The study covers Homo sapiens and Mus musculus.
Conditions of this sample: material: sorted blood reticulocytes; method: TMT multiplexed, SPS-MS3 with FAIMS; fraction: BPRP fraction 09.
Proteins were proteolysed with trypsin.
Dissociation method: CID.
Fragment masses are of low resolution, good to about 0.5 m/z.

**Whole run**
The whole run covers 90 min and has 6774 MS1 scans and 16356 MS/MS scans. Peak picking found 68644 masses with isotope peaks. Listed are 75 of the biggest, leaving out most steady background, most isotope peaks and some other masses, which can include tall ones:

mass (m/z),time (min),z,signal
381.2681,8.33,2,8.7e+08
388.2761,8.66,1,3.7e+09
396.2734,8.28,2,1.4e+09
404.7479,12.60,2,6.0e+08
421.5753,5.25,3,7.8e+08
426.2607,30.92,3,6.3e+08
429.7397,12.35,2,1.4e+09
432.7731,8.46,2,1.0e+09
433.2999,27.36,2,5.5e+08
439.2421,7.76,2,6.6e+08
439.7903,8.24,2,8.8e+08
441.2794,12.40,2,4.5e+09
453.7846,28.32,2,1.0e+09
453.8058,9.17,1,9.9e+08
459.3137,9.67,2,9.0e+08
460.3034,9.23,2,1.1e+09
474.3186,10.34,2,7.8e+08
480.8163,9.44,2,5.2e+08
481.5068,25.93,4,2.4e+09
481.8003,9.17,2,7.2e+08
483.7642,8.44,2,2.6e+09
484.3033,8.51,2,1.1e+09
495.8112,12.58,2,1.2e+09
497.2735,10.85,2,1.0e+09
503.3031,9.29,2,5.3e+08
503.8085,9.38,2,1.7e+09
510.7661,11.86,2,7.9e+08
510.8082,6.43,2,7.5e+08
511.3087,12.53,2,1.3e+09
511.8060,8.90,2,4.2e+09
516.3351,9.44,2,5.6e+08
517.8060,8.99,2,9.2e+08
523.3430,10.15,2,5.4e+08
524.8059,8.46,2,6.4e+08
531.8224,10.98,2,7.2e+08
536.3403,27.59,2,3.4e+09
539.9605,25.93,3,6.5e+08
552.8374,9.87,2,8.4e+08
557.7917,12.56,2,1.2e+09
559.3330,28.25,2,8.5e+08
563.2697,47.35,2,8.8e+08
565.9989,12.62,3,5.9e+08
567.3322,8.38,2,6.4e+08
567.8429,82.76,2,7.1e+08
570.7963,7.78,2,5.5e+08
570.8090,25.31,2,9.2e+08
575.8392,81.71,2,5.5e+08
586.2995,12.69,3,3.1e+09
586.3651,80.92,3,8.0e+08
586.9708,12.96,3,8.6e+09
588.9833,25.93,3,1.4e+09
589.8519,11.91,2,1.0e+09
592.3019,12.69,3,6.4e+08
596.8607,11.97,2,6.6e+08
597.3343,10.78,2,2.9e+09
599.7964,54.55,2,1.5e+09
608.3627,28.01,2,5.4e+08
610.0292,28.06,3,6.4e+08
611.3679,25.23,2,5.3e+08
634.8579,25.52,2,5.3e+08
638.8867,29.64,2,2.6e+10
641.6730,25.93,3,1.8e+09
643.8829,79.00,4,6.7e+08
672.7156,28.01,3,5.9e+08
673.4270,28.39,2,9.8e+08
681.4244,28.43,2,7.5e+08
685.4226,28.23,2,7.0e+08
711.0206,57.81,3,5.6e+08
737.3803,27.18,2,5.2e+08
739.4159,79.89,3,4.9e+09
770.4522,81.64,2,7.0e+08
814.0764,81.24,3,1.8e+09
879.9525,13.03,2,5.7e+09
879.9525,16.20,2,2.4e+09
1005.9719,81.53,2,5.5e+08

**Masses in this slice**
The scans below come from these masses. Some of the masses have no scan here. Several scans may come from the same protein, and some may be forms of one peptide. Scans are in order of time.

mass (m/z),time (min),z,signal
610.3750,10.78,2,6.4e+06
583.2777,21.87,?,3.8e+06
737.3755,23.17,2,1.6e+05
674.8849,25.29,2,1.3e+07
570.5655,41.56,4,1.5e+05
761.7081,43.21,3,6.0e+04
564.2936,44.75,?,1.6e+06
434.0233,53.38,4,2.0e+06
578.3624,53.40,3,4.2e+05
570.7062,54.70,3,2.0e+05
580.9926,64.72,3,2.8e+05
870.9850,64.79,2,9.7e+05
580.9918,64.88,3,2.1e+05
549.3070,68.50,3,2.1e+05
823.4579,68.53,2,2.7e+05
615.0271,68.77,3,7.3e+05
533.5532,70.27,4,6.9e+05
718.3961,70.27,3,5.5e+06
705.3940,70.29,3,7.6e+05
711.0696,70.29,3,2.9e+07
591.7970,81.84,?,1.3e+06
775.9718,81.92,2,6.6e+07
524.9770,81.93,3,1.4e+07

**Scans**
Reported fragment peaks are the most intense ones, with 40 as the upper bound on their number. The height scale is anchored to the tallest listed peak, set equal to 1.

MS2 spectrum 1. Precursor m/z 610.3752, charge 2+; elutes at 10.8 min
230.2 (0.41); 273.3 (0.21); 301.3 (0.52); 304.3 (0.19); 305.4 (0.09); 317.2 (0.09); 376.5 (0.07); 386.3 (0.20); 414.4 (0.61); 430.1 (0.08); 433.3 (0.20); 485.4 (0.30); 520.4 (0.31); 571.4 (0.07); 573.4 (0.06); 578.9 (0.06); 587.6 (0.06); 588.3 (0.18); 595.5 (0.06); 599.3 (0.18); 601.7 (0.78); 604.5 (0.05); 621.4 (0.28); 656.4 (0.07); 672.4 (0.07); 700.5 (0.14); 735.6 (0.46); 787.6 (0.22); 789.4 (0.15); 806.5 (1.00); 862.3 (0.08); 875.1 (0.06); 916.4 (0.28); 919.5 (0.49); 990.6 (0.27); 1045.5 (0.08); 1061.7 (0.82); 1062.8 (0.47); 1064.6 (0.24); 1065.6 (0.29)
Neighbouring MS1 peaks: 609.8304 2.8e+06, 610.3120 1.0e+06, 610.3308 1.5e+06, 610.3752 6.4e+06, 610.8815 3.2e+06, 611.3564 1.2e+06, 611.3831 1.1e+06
Fragment matches: y6 806.5 | precursor-H2O^2+ 601.7 | b2 414.4 | b1 301.3 | y7 919.5 | y5 735.6 | y3 520.4 | b3 485.4 | y4 621.4 | b6 787.6 | a1 273.3 | y2 433.3 | a2 386.3 | b4 599.3 | b5 700.5 | a5 672.4 | a4 571.4 | y1 376.5 | y4-NH3 604.5
Peptide: [TMT6plex]-AIANTSGK[TMT6plex]
Conf.: very strong
Alternatives: none close
Protein: Interferon-induced very large GTPase 1 (Gvin1, Q80SU7)

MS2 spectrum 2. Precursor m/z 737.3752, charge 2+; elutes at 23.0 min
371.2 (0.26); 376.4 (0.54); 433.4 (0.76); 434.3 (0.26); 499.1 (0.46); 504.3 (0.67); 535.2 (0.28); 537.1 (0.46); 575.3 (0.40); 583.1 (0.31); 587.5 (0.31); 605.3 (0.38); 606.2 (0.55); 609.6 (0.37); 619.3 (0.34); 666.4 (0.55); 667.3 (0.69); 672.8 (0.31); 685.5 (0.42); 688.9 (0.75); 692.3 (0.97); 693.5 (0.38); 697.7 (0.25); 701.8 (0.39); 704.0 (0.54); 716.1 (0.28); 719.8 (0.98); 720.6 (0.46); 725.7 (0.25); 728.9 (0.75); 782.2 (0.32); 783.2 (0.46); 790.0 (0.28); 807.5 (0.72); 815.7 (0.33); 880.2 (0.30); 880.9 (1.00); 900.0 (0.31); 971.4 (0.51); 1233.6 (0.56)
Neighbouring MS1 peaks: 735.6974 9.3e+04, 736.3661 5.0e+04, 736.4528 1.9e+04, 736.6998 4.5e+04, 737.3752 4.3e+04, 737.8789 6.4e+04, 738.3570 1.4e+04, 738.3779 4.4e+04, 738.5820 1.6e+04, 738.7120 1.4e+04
Fragment matches: y5 692.3 | y2 433.4 | y6 807.5 | b5 667.3 | y3 or b4 504.3 | y1 376.4 | y4 605.3 | b6 782.2 | y2 isotope 434.3
Peptide: LQDFYDSTAGK[TMT6plex]
Conf.: very strong
Alternatives: none close
Protein: 5'-deoxynucleotidase HDDC2 (Hddc2, Q3SXD3)

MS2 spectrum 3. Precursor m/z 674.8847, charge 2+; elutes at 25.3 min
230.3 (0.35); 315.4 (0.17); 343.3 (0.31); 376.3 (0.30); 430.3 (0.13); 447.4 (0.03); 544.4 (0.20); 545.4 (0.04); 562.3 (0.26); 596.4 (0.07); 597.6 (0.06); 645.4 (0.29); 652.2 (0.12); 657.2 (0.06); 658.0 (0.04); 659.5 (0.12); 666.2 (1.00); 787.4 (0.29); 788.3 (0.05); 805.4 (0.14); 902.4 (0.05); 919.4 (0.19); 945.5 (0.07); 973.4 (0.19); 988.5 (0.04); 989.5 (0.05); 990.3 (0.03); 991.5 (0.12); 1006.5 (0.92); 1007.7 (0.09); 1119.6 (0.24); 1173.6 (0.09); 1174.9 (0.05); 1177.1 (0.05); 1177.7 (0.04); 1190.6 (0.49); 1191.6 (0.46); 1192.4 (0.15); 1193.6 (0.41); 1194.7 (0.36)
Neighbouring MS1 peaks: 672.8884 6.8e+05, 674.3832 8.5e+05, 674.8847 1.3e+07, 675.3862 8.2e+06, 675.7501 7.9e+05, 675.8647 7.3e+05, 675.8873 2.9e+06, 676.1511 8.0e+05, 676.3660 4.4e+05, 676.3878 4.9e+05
Fragment matches: none made
Peptide: no reliable match

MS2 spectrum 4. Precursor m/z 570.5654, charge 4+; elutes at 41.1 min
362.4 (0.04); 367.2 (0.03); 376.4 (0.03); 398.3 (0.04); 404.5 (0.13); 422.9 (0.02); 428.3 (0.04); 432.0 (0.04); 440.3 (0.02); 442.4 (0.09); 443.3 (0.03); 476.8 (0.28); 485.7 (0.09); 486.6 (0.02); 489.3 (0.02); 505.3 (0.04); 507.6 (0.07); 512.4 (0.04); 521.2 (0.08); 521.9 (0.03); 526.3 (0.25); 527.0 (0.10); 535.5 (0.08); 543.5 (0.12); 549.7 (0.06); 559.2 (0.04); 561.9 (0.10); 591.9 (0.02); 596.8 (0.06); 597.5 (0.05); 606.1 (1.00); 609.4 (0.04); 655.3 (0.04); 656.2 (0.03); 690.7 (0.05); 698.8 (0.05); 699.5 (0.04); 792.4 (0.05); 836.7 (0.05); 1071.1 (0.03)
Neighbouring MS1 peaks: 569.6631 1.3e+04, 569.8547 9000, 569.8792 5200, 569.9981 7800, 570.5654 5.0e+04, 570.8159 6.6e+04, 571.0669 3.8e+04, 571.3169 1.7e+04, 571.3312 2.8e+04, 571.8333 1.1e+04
Fragment matches: y9^2+ 606.1 | b7-H2O^2+ 476.8 | b8-H2O^2+ 526.3 | y9^3+ 404.5 | b7^2+ 485.7 | b6^2+ 442.4 | b8^2+ 535.5 | y11^2+ 698.8 | b5^2+ 362.4 | y10^2+ 655.3 | b3 609.4 | y1 376.4 | b1 367.2 | y2-H2O 489.3
Peptide: [TMT6plex]-HLEGGC[Carbamidomethyl]SVPVAVHTVMK[TMT6plex]
Conf.: very strong
Alternatives: none close
Protein: Porphobilinogen deaminase (Hmbs, P22907)

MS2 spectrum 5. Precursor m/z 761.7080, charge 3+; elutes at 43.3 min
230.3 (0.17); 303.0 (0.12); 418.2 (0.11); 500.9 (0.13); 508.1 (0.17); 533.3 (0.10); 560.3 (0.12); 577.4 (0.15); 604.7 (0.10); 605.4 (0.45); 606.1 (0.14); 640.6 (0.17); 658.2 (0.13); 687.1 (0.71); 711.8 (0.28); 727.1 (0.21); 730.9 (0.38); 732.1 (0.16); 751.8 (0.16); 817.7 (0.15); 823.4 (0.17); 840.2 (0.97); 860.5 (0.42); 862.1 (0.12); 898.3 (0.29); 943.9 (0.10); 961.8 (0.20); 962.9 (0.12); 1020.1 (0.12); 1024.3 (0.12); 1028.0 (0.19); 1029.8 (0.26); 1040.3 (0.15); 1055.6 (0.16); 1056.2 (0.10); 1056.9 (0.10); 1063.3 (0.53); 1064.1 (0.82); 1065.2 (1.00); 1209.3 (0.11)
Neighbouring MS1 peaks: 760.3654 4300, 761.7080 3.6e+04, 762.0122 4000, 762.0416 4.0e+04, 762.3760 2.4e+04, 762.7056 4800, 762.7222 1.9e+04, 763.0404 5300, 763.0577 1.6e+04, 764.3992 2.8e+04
Fragment matches: y14^2+ 840.2 | b3 605.4 | y6 860.5 | y12^2+ 730.9 | y16^2+ 961.8 | b5 823.4 | b12-H2O^2+ 751.8 | y4 577.4 | y4-NH3 or y14^3+ 560.3
Peptide: [TMT6plex]-MEDSMGGC[Carbamidomethyl]GIRPWGSGK[TMT6plex]
Conf.: strong
Alternatives: none close
Protein: Intracellular hyaluronan-binding protein 4 (Habp4, Q9JKS5)

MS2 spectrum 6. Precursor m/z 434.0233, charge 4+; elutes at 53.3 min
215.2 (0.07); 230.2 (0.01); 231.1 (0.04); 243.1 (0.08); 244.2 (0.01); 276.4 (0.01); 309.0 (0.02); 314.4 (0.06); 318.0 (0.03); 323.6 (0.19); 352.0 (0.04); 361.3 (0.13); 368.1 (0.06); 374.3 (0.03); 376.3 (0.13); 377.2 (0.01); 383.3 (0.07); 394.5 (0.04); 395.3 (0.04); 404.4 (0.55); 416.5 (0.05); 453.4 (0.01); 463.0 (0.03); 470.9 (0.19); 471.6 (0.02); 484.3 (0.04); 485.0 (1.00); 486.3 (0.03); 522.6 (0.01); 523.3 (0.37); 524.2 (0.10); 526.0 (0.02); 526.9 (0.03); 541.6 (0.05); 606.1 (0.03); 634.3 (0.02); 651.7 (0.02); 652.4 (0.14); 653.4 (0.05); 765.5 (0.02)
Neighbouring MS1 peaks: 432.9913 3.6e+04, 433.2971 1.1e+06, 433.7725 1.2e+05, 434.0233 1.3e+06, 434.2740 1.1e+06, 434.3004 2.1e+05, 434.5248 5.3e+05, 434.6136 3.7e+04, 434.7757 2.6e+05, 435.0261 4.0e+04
Fragment matches: b4^2+ 485.0 | b6^3+ 404.4 | y2 523.3 | b4^3+ 323.6 | y3 652.4 | y1 376.3 | b5^3+ 361.3 | y2 isotope 524.2 | b5^2+ 541.6 | y3 isotope 653.4 | b6^2+ 606.1 | y3-H2O 634.3 | y4 765.5 | y1 isotope 377.2
Peptide: [TMT6plex]-K[TMT6plex]FPHLEFK[TMT6plex]
Conf.: very strong
Alternatives: none close
Protein: Porphobilinogen deaminase (Hmbs, P22907)

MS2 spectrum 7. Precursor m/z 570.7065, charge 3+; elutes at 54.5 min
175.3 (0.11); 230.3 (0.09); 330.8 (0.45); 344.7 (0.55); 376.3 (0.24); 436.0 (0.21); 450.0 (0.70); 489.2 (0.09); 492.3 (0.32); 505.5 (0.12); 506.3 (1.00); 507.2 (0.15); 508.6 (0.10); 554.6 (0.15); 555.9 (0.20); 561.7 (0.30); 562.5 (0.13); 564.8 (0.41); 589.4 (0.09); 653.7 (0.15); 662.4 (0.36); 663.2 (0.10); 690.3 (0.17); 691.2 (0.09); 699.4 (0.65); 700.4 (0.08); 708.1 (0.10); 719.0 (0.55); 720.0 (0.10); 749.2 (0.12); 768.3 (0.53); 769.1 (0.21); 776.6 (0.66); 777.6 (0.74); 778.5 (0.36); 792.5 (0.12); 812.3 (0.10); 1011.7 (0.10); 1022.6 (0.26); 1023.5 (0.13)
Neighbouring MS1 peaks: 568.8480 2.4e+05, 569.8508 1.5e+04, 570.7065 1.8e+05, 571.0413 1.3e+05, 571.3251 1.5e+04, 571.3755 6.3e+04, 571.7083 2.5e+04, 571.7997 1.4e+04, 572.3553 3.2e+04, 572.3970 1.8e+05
Fragment matches: b5^2+ 506.3 | b4^2+ 450.0 | y6 699.4 | b9^2+ 719.0 | b2^2+ 344.7 | b10^2+ 768.3 | precursor-H2O^3+ 564.8 | b8^2+ 662.4 | y9 1022.6 | y10^2+ 690.3 | b6^2+ 554.6 | y9 isotope 1023.5 | y1 175.3 | y7 812.3 | b5 1011.7 | b7-H2O^2+ 589.4 | y6 isotope 700.4
Peptide: [TMT6plex]-TK[TMT6plex]PLLPSQLVR
Conf.: very strong
Alternatives: none close
Protein: Insulin-degrading enzyme (Ide, Q9JHR7)

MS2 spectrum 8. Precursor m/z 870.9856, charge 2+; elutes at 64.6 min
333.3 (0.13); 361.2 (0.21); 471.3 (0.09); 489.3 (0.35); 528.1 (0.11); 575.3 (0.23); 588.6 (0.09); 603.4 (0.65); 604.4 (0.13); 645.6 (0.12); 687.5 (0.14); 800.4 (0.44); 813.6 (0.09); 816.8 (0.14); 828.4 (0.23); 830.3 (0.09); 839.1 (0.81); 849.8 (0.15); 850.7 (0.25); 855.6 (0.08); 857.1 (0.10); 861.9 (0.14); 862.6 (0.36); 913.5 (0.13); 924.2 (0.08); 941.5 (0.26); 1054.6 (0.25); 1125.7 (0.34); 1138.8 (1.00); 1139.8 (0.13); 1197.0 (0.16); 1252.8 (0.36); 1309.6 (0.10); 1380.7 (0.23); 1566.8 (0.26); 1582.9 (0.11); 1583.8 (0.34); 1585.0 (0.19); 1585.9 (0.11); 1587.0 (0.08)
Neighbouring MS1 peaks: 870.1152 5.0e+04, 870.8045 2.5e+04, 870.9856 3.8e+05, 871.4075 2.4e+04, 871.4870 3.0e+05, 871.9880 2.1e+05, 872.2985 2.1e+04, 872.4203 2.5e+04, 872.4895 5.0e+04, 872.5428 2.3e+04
Fragment matches: y10 1138.8 | b3 603.4 | y7 800.4 | y11 1252.8 | b2 489.3 | b8 1125.7 | b6 941.5 | b12 1566.8 | b7 1054.6 | a3 575.3 | y12 1380.7 | b5 828.4 | b1 361.2 | precursor-H2O^2+ 861.9 | y6 687.5 | a1 333.3 | y8 913.5 | b3 isotope 604.4 | y10 isotope 1139.8 | b10 1309.6 | b2-H2O 471.3
Peptide: [TMT6plex]-MQNPQILAALQER
Conf.: very strong
Alternatives: none close
Protein: Nucleosome assembly protein 1-like 1 (Nap1l1, P28656)

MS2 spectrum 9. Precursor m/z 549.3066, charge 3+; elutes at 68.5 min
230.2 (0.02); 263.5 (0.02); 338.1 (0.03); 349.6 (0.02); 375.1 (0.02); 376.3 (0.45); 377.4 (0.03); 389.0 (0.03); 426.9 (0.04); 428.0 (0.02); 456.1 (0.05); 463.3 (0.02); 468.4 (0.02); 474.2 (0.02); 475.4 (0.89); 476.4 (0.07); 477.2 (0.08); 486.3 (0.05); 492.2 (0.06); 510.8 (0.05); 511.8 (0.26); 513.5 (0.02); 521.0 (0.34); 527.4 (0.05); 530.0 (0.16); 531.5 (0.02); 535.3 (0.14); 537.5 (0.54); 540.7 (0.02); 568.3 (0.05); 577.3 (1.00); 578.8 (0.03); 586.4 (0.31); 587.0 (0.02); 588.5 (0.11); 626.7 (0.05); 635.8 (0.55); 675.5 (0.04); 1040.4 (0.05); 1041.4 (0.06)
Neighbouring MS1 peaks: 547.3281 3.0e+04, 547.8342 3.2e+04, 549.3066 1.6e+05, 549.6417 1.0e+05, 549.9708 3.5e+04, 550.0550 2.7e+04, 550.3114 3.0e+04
Fragment matches: b9-H2O^2+ or y9^2+ 577.3 | y2 475.4 | b10^2+ 635.8 | y1 376.3 | b8-H2O^2+ 521.0 | b9^2+ 586.4 | b8^2+ 530.0 | y3 588.5 | y2 isotope 476.4 | b2 492.2 | b7^2+ 486.3 | y4 675.5 | b6-H2O^2+ 426.9 | y1 isotope 377.4 | y5^2+ 389.0 | b2-H2O 474.2
Peptide: [TMT6plex]-MMGFSSTSLVK[TMT6plex]
Conf.: very strong
Alternatives: none close
Protein: Interferon-induced very large GTPase 1 (Gvin1, Q80SU7)

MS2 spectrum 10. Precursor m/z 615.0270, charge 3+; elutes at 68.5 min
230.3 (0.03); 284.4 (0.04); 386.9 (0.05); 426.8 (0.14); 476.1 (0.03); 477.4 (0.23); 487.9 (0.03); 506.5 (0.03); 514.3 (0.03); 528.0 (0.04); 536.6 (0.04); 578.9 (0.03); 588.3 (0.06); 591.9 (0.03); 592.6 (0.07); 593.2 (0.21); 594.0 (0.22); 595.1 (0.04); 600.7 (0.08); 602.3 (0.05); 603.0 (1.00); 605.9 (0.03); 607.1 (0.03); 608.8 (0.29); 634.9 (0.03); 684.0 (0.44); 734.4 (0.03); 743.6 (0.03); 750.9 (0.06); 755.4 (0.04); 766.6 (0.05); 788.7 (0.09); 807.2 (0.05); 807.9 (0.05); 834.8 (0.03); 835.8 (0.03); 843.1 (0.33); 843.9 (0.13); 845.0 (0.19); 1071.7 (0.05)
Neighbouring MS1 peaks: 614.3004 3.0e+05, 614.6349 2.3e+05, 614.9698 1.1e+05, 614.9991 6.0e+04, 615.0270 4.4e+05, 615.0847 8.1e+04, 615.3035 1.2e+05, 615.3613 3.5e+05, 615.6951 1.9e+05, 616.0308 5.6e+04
Fragment matches: b9^2+ 684.0 | y2 477.4 | y5 788.7 | y3 592.6 | y7 1071.7 | y7^2+ 536.6 | y6^2+ 487.9
Peptide: [TMT6plex]-LC[Carbamidomethyl]LRPWPVDTK[TMT6plex]
Conf.: very strong
Alternatives: none close
Protein: Ankyrin repeat and SOCS box protein 6 (Asb6, Q91ZU1)

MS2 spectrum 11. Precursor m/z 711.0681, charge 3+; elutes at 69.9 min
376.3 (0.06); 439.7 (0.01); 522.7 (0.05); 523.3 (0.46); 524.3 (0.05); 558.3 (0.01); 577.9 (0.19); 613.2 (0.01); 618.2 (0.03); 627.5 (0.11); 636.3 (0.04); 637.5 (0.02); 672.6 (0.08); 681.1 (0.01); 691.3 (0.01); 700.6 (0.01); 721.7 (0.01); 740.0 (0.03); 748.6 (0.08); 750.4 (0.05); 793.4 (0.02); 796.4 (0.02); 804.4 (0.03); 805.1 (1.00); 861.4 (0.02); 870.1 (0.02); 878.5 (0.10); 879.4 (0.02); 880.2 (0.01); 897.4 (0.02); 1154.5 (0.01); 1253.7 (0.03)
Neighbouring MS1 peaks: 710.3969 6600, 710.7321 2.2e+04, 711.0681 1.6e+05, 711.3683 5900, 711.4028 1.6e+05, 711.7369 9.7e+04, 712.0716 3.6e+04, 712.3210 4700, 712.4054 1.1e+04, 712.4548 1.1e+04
Fragment matches: b12^2+ 805.1 | y2 523.3 | b8^2+ 577.9 | b9^2+ 627.5 | y5 878.5 | b11^2+ 748.6 | b4 672.6 | y1 376.3 | y4 750.4 | y2 isotope 524.3 | y3 636.3 | b9 1253.7 | y5-NH3 861.4 | y5 isotope 879.4 | b6 897.4 | y3 isotope 637.5 | b3 558.3
Peptide: [TMT6plex]-QLSNPQQEVQNIFK[TMT6plex]
Conf.: very strong
Alternatives: none close
Protein: AP-2 complex subunit alpha-2 (Ap2a2, P17427)

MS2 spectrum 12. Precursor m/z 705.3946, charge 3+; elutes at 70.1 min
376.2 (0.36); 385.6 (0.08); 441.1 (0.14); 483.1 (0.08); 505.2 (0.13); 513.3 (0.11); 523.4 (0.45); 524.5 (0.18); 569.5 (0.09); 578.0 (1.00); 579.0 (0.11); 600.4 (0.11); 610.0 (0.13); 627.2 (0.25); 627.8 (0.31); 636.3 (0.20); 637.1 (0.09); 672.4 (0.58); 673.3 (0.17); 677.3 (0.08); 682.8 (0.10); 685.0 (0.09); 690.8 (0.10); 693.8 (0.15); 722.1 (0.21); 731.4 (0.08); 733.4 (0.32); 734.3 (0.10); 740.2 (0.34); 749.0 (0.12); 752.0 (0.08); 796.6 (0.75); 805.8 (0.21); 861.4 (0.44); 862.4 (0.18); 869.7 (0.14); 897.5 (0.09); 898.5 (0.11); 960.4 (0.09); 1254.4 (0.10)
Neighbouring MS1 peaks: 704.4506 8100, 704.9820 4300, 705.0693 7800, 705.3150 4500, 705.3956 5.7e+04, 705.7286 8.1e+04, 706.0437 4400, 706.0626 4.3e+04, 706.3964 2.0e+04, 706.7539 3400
Fragment matches: b8^2+ 578.0 | b12^2+ 796.6 | b4 672.4 | y2 523.4 | y5 861.4 | y1 376.2 | b11^2+ 740.2 | y4 733.4 | b9^2+ 627.8 | y10^2+ 722.1 | y3 636.3 | y2 isotope 524.5 | y5 isotope 862.4 | y8-H2O^2+ 600.4 | b7^2+ 513.3 | y4 isotope 734.3 | b6 897.5 | y6 960.4
Peptide: [TMT6plex]-QLSNPQQEVQN[Ammonia-loss]IFK[TMT6plex]
Conf.: weak
Alternatives: [TMT6plex]-QLSNPQQEVQ[Ammonia-loss]NIFK[TMT6plex] [very weak]
Protein: AP-2 complex subunit alpha-2 (Ap2a2, P17427), if the peptide is right

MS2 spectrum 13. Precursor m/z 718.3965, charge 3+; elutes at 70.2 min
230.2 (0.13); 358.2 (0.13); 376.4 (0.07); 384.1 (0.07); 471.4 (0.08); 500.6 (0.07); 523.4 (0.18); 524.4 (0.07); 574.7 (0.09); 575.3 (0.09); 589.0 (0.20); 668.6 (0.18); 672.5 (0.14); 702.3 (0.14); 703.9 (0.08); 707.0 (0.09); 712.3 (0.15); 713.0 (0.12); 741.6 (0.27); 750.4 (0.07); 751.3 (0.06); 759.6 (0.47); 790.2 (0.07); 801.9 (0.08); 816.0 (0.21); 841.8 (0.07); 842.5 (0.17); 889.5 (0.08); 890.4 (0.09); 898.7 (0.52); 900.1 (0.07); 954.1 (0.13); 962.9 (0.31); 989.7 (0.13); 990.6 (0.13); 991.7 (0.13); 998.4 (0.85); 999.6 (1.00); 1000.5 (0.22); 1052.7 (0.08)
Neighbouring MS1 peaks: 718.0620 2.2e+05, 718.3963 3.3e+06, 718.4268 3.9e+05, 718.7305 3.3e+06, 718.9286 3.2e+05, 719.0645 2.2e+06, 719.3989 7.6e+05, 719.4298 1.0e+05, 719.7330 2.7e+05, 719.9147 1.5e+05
Fragment matches: none made
Peptide: unassigned

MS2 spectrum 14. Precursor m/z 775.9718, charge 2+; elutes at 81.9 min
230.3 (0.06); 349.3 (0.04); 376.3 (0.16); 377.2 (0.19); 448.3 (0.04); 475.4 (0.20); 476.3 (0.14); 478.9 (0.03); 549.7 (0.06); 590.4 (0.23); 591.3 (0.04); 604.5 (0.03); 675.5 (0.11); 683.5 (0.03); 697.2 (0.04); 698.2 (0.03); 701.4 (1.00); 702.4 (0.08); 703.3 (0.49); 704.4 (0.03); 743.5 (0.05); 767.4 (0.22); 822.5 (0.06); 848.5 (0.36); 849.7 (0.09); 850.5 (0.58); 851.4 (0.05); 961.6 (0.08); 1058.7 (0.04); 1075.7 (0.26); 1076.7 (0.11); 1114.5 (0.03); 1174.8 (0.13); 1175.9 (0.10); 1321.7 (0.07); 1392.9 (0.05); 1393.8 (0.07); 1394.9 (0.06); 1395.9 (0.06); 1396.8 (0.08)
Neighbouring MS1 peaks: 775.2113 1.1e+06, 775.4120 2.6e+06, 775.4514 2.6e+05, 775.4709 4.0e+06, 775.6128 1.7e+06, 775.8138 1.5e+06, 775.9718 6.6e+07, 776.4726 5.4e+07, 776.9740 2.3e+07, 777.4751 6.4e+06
Fragment matches: y4 701.4 | b5 850.5 | b4 703.3 | y5 848.5 | y7 1075.7 | b3 590.4 | y2 475.4 | b1 377.2 | y1 376.3 | y8 1174.8 | a4 675.5 | y8 isotope 1175.9 | y5 isotope 849.7 | y6 961.6 | y4 isotope 702.4 | a5 822.5 | b5 isotope 851.4 | a2 448.3 | b3 isotope 591.3 | a1 349.3 | y4-H2O 683.5 | b4 isotope 704.4 | y3 604.5
Peptide: [TMT6plex]-FVNLFPEVK[TMT6plex]
Conf.: very strong
Alternatives: none close
Protein: AP-2 complex subunit alpha-2 (Ap2a2, P17427)

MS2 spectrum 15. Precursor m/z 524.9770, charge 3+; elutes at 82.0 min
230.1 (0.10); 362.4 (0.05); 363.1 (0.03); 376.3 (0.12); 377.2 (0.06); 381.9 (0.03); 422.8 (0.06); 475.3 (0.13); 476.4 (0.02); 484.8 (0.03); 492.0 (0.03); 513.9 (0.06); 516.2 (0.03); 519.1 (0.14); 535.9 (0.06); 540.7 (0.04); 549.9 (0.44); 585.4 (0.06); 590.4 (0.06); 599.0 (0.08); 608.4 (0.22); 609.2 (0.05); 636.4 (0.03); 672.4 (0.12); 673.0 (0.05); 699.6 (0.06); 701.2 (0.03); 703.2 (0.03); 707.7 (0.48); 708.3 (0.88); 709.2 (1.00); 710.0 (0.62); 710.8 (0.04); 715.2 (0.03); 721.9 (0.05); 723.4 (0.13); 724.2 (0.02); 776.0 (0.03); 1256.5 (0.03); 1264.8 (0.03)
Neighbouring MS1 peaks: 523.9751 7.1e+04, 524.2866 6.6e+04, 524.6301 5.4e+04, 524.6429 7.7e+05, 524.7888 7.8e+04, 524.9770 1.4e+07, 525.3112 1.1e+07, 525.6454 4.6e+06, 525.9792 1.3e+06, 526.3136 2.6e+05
Relative to scan 14, this peptide measures about 21.98 Da heavier. The peaks in common include scan 14's y1 and y2. Shifted by that mass: that scan's y4 to 723.4.
Fragment matches: y3-H2O 608.4 | precursor-H2O^3+ 519.1 | y2 475.3 | y4 723.4 | y1 376.3 | y8^2+ 599.0 | y3-H2O isotope 609.2 | y4^2+ 362.4 | y4 isotope 724.2
Peptide: [TMT6plex]-FVNLFPEVK[TMT6plex] with a sodium ion in place of a proton (+21.982 Da) (unlocalised)
Conf.: strong
Alternatives: none close
Protein: AP-2 complex subunit alpha-2 (Ap2a2, P17427)

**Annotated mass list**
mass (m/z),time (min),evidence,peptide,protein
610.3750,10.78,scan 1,[TMT6plex]-AIANTSGK[TMT6plex],Gvin1
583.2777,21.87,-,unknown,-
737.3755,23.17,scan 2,LQDFYDSTAGK[TMT6plex],Hddc2
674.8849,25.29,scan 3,unknown,-
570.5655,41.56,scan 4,[TMT6plex]-HLEGGC[Carbamidomethyl]SVPVAVHTVMK[TMT6plex],Hmbs
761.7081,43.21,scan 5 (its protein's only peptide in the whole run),[TMT6plex]-MEDSMGGC[Carbamidomethyl]GIRPWGSGK[TMT6plex],Habp4 (rests on one peptide)
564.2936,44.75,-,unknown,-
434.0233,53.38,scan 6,[TMT6plex]-K[TMT6plex]FPHLEFK[TMT6plex],Hmbs
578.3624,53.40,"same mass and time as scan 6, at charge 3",[TMT6plex]-K[TMT6plex]FPHLEFK[TMT6plex],Hmbs
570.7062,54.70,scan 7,[TMT6plex]-TK[TMT6plex]PLLPSQLVR,Ide
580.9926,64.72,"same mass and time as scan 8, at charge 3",[TMT6plex]-MQNPQILAALQER,Nap1l1
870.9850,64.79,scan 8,[TMT6plex]-MQNPQILAALQER,Nap1l1
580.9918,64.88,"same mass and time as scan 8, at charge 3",[TMT6plex]-MQNPQILAALQER,Nap1l1
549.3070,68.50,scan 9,[TMT6plex]-MMGFSSTSLVK[TMT6plex],Gvin1
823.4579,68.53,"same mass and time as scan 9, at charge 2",[TMT6plex]-MMGFSSTSLVK[TMT6plex],Gvin1
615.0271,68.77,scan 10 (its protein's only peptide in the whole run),[TMT6plex]-LC[Carbamidomethyl]LRPWPVDTK[TMT6plex],Asb6 (rests on one peptide)
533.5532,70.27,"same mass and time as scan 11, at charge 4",[TMT6plex]-QLSNPQQEVQNIFK[TMT6plex],Ap2a2
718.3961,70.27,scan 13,unknown,-
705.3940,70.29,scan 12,[TMT6plex]-QLSNPQQEVQN[Ammonia-loss]IFK[TMT6plex] (only a guess),"Ap2a2, if the peptide is right"
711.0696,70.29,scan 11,[TMT6plex]-QLSNPQQEVQNIFK[TMT6plex],Ap2a2
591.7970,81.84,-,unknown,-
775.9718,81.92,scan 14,[TMT6plex]-FVNLFPEVK[TMT6plex],Ap2a2
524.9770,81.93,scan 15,[TMT6plex]-FVNLFPEVK[TMT6plex] + a sodium ion in place of a proton (+21.982 Da) (site open),Ap2a2

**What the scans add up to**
- Scans 1 and 9: 2 peptides of Interferon-induced very large GTPase 1 (Gvin1, Q80SU7). These scans cover residues 248-258 and 1188-1195 of its 2427 residues.
- Scans 4 and 6: 2 peptides of Porphobilinogen deaminase (Hmbs, P22907). These scans cover residues 157-164 and 256-272 of its 361 residues.
- Scans 11, 14 and 15: 2 peptides of AP-2 complex subunit alpha-2 (Ap2a2, P17427). These scans cover residues 547-555 and 842-855 of its 938 residues. Scan 12 may belong here too.